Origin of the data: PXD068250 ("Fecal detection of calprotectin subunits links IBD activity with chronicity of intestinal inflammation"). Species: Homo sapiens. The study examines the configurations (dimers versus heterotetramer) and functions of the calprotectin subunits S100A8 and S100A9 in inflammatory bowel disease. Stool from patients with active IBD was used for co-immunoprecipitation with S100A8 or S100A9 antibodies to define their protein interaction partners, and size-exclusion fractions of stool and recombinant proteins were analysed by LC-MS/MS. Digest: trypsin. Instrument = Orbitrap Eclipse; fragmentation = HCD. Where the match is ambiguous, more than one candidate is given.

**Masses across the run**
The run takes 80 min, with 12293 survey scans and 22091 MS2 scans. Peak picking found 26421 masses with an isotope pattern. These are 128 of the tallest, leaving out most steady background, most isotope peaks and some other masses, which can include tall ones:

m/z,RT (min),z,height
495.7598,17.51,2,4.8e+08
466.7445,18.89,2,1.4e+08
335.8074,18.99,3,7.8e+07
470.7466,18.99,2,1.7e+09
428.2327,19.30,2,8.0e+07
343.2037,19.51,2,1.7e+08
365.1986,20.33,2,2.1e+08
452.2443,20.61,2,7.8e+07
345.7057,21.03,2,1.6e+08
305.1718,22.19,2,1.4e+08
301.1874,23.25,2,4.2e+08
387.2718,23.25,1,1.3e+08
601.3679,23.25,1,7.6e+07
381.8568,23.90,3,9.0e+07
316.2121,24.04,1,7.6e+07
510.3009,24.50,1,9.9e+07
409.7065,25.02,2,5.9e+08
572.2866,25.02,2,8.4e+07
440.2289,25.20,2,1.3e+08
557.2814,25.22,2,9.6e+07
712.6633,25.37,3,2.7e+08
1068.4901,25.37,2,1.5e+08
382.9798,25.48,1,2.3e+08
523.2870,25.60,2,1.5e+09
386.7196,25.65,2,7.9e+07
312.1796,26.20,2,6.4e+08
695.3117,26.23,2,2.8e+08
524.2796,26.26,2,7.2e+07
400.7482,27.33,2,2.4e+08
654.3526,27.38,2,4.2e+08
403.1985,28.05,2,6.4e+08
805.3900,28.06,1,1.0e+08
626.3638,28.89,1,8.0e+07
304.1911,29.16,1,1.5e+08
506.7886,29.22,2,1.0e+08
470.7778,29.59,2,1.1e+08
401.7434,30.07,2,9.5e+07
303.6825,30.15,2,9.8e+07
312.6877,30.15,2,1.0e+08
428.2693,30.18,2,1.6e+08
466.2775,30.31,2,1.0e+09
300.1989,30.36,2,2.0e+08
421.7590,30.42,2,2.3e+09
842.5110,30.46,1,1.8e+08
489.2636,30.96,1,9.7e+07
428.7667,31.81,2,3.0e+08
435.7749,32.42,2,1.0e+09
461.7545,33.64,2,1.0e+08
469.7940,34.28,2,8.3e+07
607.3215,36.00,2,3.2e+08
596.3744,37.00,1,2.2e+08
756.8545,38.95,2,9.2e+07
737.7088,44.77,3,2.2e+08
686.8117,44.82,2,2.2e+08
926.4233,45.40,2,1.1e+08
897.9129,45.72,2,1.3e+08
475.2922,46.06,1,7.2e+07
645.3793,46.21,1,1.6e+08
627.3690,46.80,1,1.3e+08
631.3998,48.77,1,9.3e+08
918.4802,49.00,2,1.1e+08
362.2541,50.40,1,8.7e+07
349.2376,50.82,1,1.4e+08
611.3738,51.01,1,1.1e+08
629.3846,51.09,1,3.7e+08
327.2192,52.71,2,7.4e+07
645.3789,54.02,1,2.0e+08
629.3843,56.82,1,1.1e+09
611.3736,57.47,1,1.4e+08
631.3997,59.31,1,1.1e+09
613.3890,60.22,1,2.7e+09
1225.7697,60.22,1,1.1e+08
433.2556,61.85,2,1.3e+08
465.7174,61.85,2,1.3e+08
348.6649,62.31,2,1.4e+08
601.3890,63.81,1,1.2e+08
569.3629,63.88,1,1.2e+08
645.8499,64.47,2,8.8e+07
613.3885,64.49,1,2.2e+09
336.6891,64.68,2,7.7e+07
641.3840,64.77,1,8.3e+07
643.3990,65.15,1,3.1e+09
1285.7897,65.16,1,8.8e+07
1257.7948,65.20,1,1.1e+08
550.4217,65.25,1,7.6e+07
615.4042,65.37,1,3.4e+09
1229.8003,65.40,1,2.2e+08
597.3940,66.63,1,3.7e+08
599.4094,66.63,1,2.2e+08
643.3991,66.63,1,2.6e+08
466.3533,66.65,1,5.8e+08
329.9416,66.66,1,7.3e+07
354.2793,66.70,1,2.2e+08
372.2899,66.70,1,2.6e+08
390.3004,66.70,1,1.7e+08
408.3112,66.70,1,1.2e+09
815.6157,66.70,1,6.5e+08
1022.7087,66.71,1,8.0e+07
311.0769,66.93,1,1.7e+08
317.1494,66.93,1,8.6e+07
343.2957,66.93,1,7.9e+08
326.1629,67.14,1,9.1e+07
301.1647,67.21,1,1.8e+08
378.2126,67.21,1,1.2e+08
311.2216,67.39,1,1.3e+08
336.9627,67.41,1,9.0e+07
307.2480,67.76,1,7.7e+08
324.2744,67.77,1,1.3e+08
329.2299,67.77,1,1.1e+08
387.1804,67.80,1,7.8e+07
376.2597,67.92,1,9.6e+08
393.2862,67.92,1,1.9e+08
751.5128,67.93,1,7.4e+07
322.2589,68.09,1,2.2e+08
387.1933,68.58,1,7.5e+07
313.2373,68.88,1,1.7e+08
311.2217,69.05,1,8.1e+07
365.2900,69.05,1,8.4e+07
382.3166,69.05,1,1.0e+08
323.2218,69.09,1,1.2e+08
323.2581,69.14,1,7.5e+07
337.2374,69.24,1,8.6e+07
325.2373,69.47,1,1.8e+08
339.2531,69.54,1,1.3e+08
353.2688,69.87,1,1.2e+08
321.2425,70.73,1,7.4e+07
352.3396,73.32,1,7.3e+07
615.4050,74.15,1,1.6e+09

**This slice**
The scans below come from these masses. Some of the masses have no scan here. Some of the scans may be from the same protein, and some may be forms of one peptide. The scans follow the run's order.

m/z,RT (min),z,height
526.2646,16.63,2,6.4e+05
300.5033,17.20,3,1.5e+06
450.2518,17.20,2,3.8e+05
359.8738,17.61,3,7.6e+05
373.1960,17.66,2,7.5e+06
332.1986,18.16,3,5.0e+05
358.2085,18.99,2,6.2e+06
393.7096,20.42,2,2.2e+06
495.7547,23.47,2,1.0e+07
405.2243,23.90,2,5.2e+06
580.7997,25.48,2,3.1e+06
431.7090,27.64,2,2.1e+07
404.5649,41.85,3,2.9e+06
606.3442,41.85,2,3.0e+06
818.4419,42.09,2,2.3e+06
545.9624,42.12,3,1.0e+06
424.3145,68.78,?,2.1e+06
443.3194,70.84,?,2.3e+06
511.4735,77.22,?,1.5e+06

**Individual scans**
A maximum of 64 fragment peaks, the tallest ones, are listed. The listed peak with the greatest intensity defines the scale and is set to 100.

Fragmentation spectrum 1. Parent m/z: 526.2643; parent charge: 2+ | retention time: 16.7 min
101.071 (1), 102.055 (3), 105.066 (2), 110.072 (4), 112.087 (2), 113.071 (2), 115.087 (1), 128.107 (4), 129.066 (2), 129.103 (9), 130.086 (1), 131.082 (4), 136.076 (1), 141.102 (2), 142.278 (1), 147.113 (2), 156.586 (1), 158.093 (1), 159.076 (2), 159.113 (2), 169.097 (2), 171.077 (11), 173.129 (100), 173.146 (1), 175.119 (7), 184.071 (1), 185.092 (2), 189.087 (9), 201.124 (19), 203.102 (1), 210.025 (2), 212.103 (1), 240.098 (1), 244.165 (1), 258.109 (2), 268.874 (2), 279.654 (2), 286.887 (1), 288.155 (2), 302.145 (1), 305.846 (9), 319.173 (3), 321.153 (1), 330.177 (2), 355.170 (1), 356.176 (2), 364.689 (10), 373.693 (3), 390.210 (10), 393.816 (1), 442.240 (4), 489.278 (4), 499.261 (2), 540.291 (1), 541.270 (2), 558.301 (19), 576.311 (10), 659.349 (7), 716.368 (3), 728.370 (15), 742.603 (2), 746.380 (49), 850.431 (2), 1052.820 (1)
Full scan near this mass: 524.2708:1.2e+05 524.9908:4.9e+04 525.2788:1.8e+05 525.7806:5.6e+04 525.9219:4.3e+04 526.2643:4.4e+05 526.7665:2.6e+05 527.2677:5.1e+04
Peaks accounted for: nothing assigned
Rank 1: no confident match

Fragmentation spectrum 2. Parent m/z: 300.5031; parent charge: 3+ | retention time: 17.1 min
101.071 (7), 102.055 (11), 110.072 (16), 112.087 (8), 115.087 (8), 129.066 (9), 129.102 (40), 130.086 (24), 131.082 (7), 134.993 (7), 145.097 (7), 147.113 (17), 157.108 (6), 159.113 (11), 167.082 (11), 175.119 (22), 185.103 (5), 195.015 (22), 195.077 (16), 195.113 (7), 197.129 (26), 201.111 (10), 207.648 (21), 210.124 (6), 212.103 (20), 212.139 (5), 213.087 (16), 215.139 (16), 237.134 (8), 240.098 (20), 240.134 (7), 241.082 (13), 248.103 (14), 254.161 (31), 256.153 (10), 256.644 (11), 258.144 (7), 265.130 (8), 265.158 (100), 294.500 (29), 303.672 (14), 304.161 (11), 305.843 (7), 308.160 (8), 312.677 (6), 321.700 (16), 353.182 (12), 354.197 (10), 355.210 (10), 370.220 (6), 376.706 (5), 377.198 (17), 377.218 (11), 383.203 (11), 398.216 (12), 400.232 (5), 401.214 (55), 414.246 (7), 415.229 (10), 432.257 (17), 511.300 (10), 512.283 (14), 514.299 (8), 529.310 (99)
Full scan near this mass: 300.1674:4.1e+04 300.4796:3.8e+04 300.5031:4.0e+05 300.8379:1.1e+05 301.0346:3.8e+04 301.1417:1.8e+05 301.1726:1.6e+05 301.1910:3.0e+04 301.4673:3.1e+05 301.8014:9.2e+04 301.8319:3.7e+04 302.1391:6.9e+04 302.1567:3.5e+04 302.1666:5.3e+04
Peaks accounted for: 175.119 -> y1, 304.161 -> y2, 401.214 -> y3, 201.111 -> y3++, 529.310 -> y4, 265.158 -> y4++, 321.700 -> y5++, 157.108 -> y1-H2O, 383.203 -> y3-H2O, 511.300 -> y4-H2O, 512.283 -> y4-NH3, 256.153 -> y4-H2O++, 256.644 -> y4-NH3++, 377.218 -> y6-H2O++, 240.098 -> b2-H2O, 241.082 -> b2-NH3, 353.182 -> b3-H2O, 101.071 -> a1, 294.500 -> precursor-H2O+++, 102.055 -> E immonium, 112.087 -> R-NH3 immonium
Rank 1: QELKPER
Certainty: 0.99
From: Spectrin beta chain, non-erythrocytic 4 (SPTBN4, Q9H254)

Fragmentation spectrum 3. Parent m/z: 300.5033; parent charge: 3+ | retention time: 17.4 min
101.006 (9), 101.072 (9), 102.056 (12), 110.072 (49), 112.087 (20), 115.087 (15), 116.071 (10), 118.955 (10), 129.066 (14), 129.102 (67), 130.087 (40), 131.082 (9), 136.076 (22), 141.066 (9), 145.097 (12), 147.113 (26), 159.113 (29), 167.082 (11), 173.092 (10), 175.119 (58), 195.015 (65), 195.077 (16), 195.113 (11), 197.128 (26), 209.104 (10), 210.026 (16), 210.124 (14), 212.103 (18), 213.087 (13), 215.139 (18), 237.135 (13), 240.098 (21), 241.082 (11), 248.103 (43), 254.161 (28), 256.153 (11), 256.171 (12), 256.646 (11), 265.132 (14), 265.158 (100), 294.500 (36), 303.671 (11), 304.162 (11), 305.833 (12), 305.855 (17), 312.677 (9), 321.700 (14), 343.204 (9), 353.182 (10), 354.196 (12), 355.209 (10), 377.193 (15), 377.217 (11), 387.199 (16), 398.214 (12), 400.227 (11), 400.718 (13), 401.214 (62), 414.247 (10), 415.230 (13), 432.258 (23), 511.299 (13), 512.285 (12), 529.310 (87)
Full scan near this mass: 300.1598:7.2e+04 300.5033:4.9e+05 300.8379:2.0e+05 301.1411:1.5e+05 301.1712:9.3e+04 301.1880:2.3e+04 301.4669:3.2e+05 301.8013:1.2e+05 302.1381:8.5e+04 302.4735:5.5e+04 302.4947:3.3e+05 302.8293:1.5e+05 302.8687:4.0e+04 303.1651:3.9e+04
Same precursor as scan 2 and at about the same time. Recurring here: scan 2's y1, y2, y3, y4, y4++ and y5++.
Peaks accounted for: 175.119 -> y1, 304.162 -> y2, 401.214 -> y3, 529.310 -> y4, 265.158 -> y4++, 321.700 -> y5++, 511.299 -> y4-H2O, 512.285 -> y4-NH3, 256.153 -> y4-H2O++, 256.646 -> y4-NH3++, 377.217 -> y6-H2O++, 240.098 -> b2-H2O, 241.082 -> b2-NH3, 353.182 -> b3-H2O, 101.072 -> a1, 294.500 -> precursor-H2O+++, 102.056 -> E immonium, 112.087 -> R-NH3 immonium
Rank 1: QELKPER
Certainty: 0.99
From: Spectrin beta chain, non-erythrocytic 4 (SPTBN4, Q9H254)

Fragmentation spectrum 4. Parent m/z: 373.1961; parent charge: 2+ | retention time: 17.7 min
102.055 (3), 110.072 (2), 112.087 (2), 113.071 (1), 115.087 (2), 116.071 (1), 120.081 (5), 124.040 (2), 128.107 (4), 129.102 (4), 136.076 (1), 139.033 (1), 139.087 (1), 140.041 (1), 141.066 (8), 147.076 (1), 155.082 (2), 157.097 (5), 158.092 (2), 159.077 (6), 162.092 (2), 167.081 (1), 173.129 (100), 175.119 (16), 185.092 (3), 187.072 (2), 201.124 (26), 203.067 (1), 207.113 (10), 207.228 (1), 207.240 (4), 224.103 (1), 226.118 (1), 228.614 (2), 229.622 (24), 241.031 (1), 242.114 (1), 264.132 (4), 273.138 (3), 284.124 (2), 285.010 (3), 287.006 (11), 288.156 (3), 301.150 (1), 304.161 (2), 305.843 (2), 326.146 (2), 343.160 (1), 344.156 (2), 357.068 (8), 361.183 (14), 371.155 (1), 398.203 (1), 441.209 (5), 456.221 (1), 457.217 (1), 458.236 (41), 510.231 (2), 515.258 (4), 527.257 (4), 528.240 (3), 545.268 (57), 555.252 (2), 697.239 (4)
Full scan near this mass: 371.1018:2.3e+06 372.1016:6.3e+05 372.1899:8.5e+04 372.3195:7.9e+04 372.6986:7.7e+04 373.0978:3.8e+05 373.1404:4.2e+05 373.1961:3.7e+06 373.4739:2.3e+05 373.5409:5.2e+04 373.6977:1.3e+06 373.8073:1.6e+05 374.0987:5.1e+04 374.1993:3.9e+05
Peaks accounted for: 175.119 -> y1, 304.161 -> y2, 361.183 -> y3, 458.236 -> y4, 229.622 -> y4++, 545.268 -> y5, 273.138 -> y5++, 201.124 -> b2, 288.156 -> b3, 158.092 -> y1-NH3, 344.156 -> y3-NH3, 441.209 -> y4-NH3, 527.257 -> y5-H2O, 528.240 -> y5-NH3, 264.132 -> y5-H2O++, 173.129 -> a2, 155.082 -> int. PG, 157.097 -> int. SP-CO, 159.077 -> int. GE-CO, 167.081 -> int. SP-H2O, 185.092 -> int. SP, 187.072 -> int. GE, 224.103 -> int. SPG-H2O, 242.114 -> int. SPG, 284.124 -> int. PGE, 371.155 -> int. SPGE, 102.055 -> E immonium, 112.087 -> R-NH3 immonium
Rank 1: SLSPGER
Certainty: 0.98
From: Immunoglobulin kappa variable 3-20 (IGKV3-20, P01619) (or a close relative)

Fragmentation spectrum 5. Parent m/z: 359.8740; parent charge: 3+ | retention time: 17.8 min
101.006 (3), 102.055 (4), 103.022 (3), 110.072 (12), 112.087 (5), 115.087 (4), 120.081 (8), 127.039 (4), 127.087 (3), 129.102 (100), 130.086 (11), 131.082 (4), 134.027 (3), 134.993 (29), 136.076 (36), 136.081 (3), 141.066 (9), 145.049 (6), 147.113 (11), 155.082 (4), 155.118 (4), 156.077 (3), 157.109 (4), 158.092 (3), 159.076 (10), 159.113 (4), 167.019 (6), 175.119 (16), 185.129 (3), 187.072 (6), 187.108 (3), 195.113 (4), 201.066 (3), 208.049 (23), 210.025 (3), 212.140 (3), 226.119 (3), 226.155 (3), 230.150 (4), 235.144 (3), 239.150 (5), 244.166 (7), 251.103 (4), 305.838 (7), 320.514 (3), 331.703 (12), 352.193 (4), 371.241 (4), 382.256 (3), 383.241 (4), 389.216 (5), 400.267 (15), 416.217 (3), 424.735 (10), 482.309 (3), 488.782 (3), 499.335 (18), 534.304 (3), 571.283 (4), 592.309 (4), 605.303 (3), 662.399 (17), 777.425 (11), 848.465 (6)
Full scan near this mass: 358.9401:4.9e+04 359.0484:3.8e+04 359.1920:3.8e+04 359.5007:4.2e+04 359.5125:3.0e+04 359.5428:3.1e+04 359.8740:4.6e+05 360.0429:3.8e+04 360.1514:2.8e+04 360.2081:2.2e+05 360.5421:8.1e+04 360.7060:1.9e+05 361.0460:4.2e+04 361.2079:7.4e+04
Peaks accounted for: 147.113 -> y1, 244.166 -> y2, 400.267 -> y3, 499.335 -> y4, 662.399 -> y5, 331.703 -> y5++, 777.425 -> y6, 389.216 -> y6++, 848.465 -> y7, 424.735 -> y7++, 488.782 -> y8++, 230.150 -> b2, 416.217 -> b4, 129.102 -> y1-H2O, 130.086 -> y1-NH3, 226.155 -> y2-H2O, 382.256 -> y3-H2O, 383.241 -> y3-NH3, 482.309 -> y4-NH3, 212.140 -> b2-H2O, 112.087 -> R-NH3 immonium, 136.076 -> Y immonium
Rank 1: TKADYVRPK
Certainty: 0.99
From: Calcium-activated chloride channel regulator 1 (CLCA1, A8K7I4)

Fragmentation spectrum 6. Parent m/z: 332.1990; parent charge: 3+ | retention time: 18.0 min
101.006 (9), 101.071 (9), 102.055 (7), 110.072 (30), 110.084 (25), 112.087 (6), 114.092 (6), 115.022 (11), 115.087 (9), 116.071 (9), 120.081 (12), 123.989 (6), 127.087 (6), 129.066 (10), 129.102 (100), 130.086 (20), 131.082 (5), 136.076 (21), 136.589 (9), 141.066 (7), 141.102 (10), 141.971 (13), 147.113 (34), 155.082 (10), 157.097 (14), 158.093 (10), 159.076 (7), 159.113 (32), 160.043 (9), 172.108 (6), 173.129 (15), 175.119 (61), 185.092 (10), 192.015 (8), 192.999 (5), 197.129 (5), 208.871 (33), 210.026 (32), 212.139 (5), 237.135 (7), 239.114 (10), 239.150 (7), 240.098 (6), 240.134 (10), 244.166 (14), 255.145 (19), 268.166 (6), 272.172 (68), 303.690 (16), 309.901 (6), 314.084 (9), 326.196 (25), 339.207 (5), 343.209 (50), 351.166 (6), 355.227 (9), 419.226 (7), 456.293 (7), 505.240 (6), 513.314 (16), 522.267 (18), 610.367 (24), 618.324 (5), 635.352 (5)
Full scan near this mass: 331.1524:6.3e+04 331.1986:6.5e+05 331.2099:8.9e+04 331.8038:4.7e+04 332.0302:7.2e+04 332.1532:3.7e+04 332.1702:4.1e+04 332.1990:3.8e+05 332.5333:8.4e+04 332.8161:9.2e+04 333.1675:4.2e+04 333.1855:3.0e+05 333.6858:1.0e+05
Peaks accounted for: 175.119 -> y1, 272.172 -> y2, 136.589 -> y2++, 343.209 -> y3, 172.108 -> y3++, 456.293 -> y4, 513.314 -> y5, 610.367 -> y6, 158.093 -> y1-NH3, 255.145 -> y2-NH3, 239.114 -> b2-H2O, 240.098 -> b2-NH3, 522.267 -> b5-NH3, 635.352 -> b6-NH3, 101.071 -> a1, 326.196 -> precursor-H2O+++, 268.166 -> int. PGL, 112.087 -> R-NH3 immonium
Rank 1: QQKPGLAPR
Certainty: 0.99
From: Immunoglobulin kappa variable 3D-20 (IGKV3D-20, A0A0C4DH25)

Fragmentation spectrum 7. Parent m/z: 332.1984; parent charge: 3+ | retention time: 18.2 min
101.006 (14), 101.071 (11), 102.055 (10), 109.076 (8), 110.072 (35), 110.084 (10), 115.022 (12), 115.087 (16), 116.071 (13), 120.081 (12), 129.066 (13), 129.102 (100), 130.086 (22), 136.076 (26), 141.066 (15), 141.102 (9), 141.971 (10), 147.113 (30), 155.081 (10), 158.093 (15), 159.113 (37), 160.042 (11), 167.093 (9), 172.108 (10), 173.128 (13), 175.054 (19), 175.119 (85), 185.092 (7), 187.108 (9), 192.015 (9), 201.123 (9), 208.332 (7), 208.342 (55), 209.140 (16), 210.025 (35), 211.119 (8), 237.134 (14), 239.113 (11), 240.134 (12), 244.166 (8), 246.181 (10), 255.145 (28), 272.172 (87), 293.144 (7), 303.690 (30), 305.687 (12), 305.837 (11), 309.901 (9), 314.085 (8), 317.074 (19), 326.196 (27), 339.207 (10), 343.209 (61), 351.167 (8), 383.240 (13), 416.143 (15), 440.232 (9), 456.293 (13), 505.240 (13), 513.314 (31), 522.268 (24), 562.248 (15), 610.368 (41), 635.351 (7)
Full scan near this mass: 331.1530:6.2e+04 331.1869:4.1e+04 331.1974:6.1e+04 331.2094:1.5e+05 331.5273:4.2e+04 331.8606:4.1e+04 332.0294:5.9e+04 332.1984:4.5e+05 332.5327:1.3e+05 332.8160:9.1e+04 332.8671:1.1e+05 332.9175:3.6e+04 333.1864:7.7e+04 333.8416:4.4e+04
Same precursor as scan 6 and at about the same time. Shared peaks include that scan's y1, y2, y3, y3++, y4, y5 and y6.
Peaks accounted for: 175.119 -> y1, 272.172 -> y2, 343.209 -> y3, 172.108 -> y3++, 456.293 -> y4, 513.314 -> y5, 610.368 -> y6, 305.687 -> y6++, 158.093 -> y1-NH3, 255.145 -> y2-NH3, 239.113 -> b2-H2O, 522.268 -> b5-NH3, 635.351 -> b6-NH3, 101.071 -> a1, 326.196 -> precursor-H2O+++
Rank 1: QQKPGLAPR
Certainty: 0.99
From: Immunoglobulin kappa variable 3D-20 (IGKV3D-20, A0A0C4DH25)

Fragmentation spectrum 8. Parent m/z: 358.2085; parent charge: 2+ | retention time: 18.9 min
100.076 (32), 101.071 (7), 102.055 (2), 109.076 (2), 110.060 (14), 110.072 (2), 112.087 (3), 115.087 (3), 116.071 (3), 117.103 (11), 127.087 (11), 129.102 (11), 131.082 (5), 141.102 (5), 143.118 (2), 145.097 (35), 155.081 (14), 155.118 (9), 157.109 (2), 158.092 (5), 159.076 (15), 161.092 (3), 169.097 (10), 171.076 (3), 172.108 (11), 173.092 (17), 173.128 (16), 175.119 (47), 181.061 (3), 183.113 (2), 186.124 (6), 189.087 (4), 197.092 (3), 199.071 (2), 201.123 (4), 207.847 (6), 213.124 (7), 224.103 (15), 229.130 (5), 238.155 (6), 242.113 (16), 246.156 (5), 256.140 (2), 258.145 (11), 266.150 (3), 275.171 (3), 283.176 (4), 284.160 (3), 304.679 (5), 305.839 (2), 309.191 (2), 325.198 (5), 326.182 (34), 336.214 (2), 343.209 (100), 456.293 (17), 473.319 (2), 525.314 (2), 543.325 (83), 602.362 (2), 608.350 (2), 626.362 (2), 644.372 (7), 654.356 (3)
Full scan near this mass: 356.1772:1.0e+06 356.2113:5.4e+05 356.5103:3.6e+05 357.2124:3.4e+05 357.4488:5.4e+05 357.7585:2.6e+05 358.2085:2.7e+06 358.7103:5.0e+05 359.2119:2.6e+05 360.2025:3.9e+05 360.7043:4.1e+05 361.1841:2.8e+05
Peaks accounted for: 175.119 -> y1, 246.156 -> y2, 343.209 -> y3, 456.293 -> y4, 543.325 -> y5, 644.372 -> y6, 173.092 -> b2, 157.109 -> y1-H2O, 158.092 -> y1-NH3, 229.130 -> y2-NH3, 325.198 -> y3-H2O, 326.182 -> y3-NH3, 525.314 -> y5-H2O, 626.362 -> y6-H2O, 155.081 -> b2-H2O, 242.113 -> b3-H2O, 145.097 -> a2, 141.102 -> int. PA-CO, 161.092 -> int. TS-CO, 169.097 -> int. PA, 171.076 -> int. TS-H2O, 173.128 -> int. SI-CO, 183.113 -> int. SI-H2O, 189.087 -> int. TS, 201.123 -> int. SI, 112.087 -> R-NH3 immonium
Rank 1: ATSIPAR
Certainty: 0.99
From: Probable non-functional immunoglobulin kappa variable 3-7 (IGKV3-7, A0A075B6H7)

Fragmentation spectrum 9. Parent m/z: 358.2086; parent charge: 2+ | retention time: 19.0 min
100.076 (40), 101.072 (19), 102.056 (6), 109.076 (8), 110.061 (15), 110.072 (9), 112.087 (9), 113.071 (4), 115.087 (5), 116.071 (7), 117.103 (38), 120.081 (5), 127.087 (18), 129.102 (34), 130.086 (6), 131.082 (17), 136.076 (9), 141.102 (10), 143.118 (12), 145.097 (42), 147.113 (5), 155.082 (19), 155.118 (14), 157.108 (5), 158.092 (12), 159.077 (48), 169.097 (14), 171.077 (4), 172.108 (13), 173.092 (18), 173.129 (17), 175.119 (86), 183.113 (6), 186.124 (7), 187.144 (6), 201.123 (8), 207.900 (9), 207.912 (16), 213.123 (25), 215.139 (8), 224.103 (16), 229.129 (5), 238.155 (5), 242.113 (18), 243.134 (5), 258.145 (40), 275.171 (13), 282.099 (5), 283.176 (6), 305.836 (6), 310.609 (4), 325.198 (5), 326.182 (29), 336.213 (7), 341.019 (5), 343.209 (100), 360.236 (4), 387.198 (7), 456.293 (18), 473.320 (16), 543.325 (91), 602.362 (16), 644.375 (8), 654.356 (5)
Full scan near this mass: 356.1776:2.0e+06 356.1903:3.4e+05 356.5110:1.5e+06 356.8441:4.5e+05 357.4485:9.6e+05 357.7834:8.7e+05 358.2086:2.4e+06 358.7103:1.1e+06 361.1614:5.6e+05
Same precursor as scan 8 and at about the same time. Shared peaks include scan 8's b2, y1, y3, y4, y5 and y6.
Peaks accounted for: 175.119 -> y1, 343.209 -> y3, 456.293 -> y4, 543.325 -> y5, 644.375 -> y6, 173.092 -> b2, 157.108 -> y1-H2O, 158.092 -> y1-NH3, 229.129 -> y2-NH3, 325.198 -> y3-H2O, 326.182 -> y3-NH3, 155.082 -> b2-H2O, 242.113 -> b3-H2O, 145.097 -> a2, 141.102 -> int. PA-CO, 169.097 -> int. PA, 173.129 -> int. SI-CO, 183.113 -> int. SI-H2O, 201.123 -> int. SI, 112.087 -> R-NH3 immonium
Rank 1: ATSIPAR
Certainty: 0.98
From: Probable non-functional immunoglobulin kappa variable 3-7 (IGKV3-7, A0A075B6H7)

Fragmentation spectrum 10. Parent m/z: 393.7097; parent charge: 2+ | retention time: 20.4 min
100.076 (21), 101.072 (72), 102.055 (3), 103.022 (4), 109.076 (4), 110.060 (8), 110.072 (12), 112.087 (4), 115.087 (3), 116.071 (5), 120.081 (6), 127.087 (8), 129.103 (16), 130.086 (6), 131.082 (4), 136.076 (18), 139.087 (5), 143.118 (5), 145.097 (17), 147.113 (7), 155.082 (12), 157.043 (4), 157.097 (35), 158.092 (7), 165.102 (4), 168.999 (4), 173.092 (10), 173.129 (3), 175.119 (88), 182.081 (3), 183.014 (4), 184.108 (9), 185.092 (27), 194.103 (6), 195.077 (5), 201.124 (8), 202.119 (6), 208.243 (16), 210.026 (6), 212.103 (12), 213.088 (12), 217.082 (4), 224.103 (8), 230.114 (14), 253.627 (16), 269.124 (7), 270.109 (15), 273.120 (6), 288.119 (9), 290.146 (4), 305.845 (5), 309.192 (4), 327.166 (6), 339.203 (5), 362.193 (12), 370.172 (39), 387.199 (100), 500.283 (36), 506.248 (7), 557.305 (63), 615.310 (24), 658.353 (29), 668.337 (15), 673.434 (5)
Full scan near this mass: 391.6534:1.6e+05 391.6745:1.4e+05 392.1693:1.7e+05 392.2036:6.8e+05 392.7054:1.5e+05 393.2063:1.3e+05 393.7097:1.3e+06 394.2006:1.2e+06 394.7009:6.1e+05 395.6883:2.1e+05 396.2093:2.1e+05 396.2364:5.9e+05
Peaks accounted for: 175.119 -> y1, 290.146 -> y2, 387.199 -> y3, 500.283 -> y4, 557.305 -> y5, 658.353 -> y6, 230.114 -> b2, 158.092 -> y1-NH3, 273.120 -> y2-NH3, 370.172 -> y3-NH3, 212.103 -> b2-H2O, 269.124 -> b3-H2O, 101.072 -> a1, 202.119 -> a2, 185.092 -> int. PD-CO, 213.088 -> int. PD, 112.087 -> R-NH3 immonium
Rank 1: [Carbamidomethyl]-ATGIPDR
Certainty: 0.85
From: Immunoglobulin kappa variable 3-20 (IGKV3-20, P01619) (or a close relative)

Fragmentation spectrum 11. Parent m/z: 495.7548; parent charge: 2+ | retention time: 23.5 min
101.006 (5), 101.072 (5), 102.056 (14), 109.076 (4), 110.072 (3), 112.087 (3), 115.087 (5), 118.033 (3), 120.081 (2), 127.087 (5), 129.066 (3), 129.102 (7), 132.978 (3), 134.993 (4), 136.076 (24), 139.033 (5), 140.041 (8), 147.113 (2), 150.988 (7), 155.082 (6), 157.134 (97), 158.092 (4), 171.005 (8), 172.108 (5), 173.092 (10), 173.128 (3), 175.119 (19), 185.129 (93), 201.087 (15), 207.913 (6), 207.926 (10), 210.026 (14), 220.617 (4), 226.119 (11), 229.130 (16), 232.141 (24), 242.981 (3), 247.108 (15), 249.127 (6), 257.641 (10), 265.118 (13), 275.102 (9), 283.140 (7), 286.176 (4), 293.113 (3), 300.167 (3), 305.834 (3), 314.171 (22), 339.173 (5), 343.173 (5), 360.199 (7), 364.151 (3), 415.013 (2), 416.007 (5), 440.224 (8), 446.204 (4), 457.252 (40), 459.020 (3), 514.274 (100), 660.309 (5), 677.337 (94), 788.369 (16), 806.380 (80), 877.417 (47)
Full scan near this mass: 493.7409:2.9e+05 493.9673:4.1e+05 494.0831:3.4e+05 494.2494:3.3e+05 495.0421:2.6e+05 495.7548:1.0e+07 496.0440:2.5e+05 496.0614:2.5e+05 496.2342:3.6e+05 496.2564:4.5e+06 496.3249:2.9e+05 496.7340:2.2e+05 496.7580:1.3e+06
Peaks accounted for: 175.119 -> y1, 232.141 -> y2, 360.199 -> y3, 457.252 -> y4, 229.130 -> y4++, 514.274 -> y5, 257.641 -> y5++, 677.337 -> y6, 339.173 -> y6++, 806.380 -> y7, 877.417 -> y8, 185.129 -> b2, 314.171 -> b3, 158.092 -> y1-NH3, 343.173 -> y3-NH3, 440.224 -> y4-NH3, 220.617 -> y4-NH3++, 249.127 -> y5-NH3++, 660.309 -> y6-NH3, 788.369 -> y7-H2O, 157.134 -> a2, 286.176 -> a3, 127.087 -> int. GP-CO, 155.082 -> int. GP, 173.092 -> int. AE-CO, 201.087 -> int. AE, 226.119 -> int. PQ, 265.118 -> int. EY-CO, 275.102 -> int. EY-H2O, 283.140 -> int. GPQ, 293.113 -> int. EY, 364.151 -> int. AEY, 446.204 -> int. YGPQ, 101.072 -> Q immonium, 102.056 -> E immonium, 112.087 -> R-NH3 immonium, 136.076 -> Y immonium
Rank 1: LAEYGPQGR
Certainty: 0.99
From: Calcium-activated chloride channel regulator 1 (CLCA1, A8K7I4)

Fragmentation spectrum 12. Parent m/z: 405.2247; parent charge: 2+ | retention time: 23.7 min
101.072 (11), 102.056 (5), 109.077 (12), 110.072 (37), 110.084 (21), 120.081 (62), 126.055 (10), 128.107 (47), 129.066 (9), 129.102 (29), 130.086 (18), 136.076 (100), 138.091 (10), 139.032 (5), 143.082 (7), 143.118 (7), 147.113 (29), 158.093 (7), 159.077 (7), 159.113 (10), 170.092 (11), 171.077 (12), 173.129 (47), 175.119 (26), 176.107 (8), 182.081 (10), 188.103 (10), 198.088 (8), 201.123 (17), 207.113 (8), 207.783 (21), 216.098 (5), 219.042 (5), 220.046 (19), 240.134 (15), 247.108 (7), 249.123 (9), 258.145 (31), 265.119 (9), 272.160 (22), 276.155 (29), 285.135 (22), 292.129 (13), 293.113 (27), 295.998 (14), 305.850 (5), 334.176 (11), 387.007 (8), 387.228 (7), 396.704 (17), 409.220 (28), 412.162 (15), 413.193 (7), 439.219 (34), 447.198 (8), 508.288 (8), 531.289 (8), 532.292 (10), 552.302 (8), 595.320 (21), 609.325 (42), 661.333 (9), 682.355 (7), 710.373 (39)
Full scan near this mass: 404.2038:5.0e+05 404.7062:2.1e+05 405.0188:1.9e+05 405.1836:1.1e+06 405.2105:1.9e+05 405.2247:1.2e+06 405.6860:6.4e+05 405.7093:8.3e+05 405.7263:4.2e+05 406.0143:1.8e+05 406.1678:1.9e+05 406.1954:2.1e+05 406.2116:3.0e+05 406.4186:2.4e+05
Peaks accounted for: 147.113 -> y1, 276.155 -> y2, 439.219 -> y3, 552.302 -> y4, 609.325 -> y5, 710.373 -> y6, 201.123 -> b2, 258.145 -> b3, 129.102 -> y1-H2O, 130.086 -> y1-NH3, 240.134 -> b3-H2O, 173.129 -> a2, 272.160 -> int. TGL, 334.176 -> int. GLY, 102.056 -> E immonium, 136.076 -> Y immonium
Rank 1: VTGLYEK
Certainty: 0.99
From: Calcium-activated chloride channel regulator 1 (CLCA1, A8K7I4) (or a close relative)

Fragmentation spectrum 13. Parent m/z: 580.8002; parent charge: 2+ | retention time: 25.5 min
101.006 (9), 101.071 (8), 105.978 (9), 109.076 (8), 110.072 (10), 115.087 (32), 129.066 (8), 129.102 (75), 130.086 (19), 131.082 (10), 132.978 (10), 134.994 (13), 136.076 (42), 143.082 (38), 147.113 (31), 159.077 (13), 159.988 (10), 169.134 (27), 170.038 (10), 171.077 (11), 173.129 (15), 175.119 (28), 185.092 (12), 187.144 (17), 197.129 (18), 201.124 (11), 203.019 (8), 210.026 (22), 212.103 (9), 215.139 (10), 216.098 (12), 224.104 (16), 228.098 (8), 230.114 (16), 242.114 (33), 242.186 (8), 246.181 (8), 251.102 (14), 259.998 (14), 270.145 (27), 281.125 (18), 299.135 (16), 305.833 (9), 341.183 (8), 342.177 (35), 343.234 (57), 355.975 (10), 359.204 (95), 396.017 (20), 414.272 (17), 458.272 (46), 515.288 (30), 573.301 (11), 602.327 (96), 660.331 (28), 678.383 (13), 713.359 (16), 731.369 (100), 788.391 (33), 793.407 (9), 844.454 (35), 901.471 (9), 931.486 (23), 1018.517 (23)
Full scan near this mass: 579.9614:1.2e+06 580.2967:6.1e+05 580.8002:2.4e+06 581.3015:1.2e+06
Peaks accounted for: 175.119 -> y1, 359.204 -> y3, 458.272 -> y4, 602.327 -> y6, 731.369 -> y7, 844.454 -> y8, 129.066 -> b1, 216.098 -> b2, 342.177 -> y3-NH3, 713.359 -> y7-H2O, 299.135 -> b3-H2O, 101.071 -> a1, 341.183 -> int. SGVP
Rank 1: [Carbamidomethyl]-ASTLESGVPSR
Certainty: 0.75

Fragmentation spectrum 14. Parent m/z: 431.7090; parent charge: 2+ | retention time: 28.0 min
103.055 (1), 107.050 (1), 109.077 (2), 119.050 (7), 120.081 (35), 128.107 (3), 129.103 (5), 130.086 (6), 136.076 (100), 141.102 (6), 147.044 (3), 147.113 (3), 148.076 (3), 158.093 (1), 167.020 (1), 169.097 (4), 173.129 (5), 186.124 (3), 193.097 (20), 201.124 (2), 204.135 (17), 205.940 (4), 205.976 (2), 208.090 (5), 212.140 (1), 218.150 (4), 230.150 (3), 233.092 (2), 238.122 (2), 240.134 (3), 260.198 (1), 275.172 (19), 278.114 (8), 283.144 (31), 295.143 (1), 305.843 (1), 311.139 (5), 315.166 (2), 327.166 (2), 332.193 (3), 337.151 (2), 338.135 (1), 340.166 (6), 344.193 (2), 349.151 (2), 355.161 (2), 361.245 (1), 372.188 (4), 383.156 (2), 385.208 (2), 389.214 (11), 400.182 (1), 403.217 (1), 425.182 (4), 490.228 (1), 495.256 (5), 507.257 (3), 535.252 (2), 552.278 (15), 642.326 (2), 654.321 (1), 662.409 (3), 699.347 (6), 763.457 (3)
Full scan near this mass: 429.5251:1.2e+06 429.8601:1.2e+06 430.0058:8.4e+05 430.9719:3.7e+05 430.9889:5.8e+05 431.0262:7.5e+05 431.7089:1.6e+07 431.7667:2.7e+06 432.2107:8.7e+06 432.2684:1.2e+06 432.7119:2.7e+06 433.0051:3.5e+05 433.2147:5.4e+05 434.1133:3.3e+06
Peaks accounted for: 147.113 -> y1, 275.172 -> y2, 332.193 -> y3, 495.256 -> y4, 552.278 -> y5, 699.347 -> y6, 311.139 -> b2, 129.103 -> y1-H2O, 130.086 -> y1-NH3, 315.166 -> y3-NH3, 535.252 -> y5-NH3, 283.144 -> a2, 340.166 -> a3, 278.114 -> int. GYG, 349.151 -> int. YGQ, 425.182 -> int. FGYG, 120.081 -> F immonium, 136.076 -> Y immonium
Rank 1: YFGYGQK
Certainty: 0.99
From: Vitamin D 25-hydroxylase (CYP2R1, Q6VVX0)

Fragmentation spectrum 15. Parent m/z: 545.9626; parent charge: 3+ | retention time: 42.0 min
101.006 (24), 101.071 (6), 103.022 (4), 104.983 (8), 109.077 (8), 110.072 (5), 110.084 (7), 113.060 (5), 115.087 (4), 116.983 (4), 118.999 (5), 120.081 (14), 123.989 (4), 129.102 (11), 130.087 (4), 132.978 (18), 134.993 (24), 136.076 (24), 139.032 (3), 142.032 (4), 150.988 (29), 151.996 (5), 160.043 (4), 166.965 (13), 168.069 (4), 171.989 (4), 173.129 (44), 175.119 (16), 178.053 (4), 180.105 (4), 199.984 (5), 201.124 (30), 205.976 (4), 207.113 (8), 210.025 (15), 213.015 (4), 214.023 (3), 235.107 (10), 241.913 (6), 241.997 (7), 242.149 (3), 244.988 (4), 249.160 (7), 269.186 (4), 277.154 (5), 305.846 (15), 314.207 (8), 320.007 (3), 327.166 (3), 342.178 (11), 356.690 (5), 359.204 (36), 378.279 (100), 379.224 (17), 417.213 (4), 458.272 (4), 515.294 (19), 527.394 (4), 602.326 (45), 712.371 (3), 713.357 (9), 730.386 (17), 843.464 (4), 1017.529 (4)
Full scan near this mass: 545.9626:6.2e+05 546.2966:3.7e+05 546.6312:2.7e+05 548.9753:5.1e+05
Peaks accounted for: 175.119 -> y1, 359.204 -> y3, 180.105 -> y3++, 458.272 -> y4, 515.294 -> y5, 602.326 -> y6, 730.386 -> y7, 843.464 -> y8, 1017.529 -> y10, 201.124 -> b2, 314.207 -> b3, 342.178 -> y3-NH3, 712.371 -> y7-H2O, 713.357 -> y7-NH3, 356.690 -> y7-H2O++, 173.129 -> a2, 101.071 -> Q immonium, 136.076 -> Y immonium
Rank 1: SLIYAASSLQSGVPSR
Certainty: 0.99
From: Immunoglobulin kappa variable 1D-16 (IGKV1D-16, P01601)

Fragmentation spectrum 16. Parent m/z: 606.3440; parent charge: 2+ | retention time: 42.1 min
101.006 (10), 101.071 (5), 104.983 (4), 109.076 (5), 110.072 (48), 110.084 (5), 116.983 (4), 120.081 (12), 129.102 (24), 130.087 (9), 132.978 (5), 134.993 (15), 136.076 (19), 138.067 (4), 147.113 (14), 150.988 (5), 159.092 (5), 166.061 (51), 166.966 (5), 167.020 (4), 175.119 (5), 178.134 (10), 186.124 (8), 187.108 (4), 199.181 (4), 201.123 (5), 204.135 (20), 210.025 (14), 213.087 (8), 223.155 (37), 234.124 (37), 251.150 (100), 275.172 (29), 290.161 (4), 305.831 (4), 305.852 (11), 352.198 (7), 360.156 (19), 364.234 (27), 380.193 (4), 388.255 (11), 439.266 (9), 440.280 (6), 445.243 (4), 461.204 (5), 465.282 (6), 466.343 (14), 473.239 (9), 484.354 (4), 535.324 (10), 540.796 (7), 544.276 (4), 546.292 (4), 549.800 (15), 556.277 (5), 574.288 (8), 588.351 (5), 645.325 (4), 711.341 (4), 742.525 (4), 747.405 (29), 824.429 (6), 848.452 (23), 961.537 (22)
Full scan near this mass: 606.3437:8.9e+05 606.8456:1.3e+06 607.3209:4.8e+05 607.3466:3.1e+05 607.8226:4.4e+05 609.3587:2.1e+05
Peaks accounted for: 147.113 -> y1, 204.135 -> y2, 275.172 -> y3, 388.255 -> y4, 535.324 -> y5, 747.405 -> y7, 848.452 -> y8, 961.537 -> y9, 549.800 -> y10++, 251.150 -> b2, 364.234 -> b3, 465.282 -> b4, 824.429 -> b7, 129.102 -> y1-H2O, 130.087 -> y1-NH3, 186.124 -> y2-H2O, 187.108 -> y2-NH3, 540.796 -> y10-H2O++, 223.155 -> a2, 213.087 -> int. PD, 352.198 -> int. HLT, 360.156 -> int. PDF, 461.204 -> int. TPDF, 473.239 -> int. PDFI, 544.276 -> int. PDFIA, 110.072 -> H immonium, 120.081 -> F immonium
Rank 1: IHLTPDFIAGK
Certainty: 0.99
From: Calcium-activated chloride channel regulator 1 (CLCA1, A8K7I4)

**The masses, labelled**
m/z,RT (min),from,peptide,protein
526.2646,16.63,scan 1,unlabelled,-
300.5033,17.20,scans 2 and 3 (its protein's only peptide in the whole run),QELKPER,SPTBN4 (rests on one peptide)
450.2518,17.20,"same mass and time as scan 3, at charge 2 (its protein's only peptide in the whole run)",QELKPER,SPTBN4 (rests on one peptide)
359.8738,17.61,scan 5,TKADYVRPK,CLCA1
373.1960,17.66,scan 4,SLSPGER,IGKV3-20 (or a close relative)
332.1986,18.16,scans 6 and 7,QQKPGLAPR,IGKV3D-20
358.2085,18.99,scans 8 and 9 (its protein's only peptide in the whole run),ATSIPAR,IGKV3-7 (rests on one peptide)
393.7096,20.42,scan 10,[Carbamidomethyl]-ATGIPDR,IGKV3-20 (or a close relative)
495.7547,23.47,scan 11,LAEYGPQGR,CLCA1
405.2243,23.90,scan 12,VTGLYEK,CLCA1 (or a close relative)
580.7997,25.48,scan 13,[Carbamidomethyl]-ASTLESGVPSR (uncertain),-
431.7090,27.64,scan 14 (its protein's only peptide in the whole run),YFGYGQK,CYP2R1 (rests on one peptide)
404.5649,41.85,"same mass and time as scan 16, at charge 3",IHLTPDFIAGK,CLCA1
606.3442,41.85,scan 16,IHLTPDFIAGK,CLCA1
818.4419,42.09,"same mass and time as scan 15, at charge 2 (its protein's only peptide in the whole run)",SLIYAASSLQSGVPSR,IGKV1D-16 (rests on one peptide)
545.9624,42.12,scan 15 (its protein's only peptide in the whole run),SLIYAASSLQSGVPSR,IGKV1D-16 (rests on one peptide)
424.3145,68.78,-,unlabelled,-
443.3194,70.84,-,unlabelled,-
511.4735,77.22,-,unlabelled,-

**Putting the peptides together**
- Scans 4 and 10: 2 peptides of Immunoglobulin kappa variable 3-20 (IGKV3-20, P01619). These scans cover residues 32-38 and 76-82 of its 116 residues. Each could also come from a close relative.
- Scans 5, 11, 12 and 16: 4 peptides of Calcium-activated chloride channel regulator 1 (CLCA1, A8K7I4). These scans cover residues 87-95, 132-142, 144-152 and 215-221 of its 914 residues. 1 of the peptides could also come from a close relative.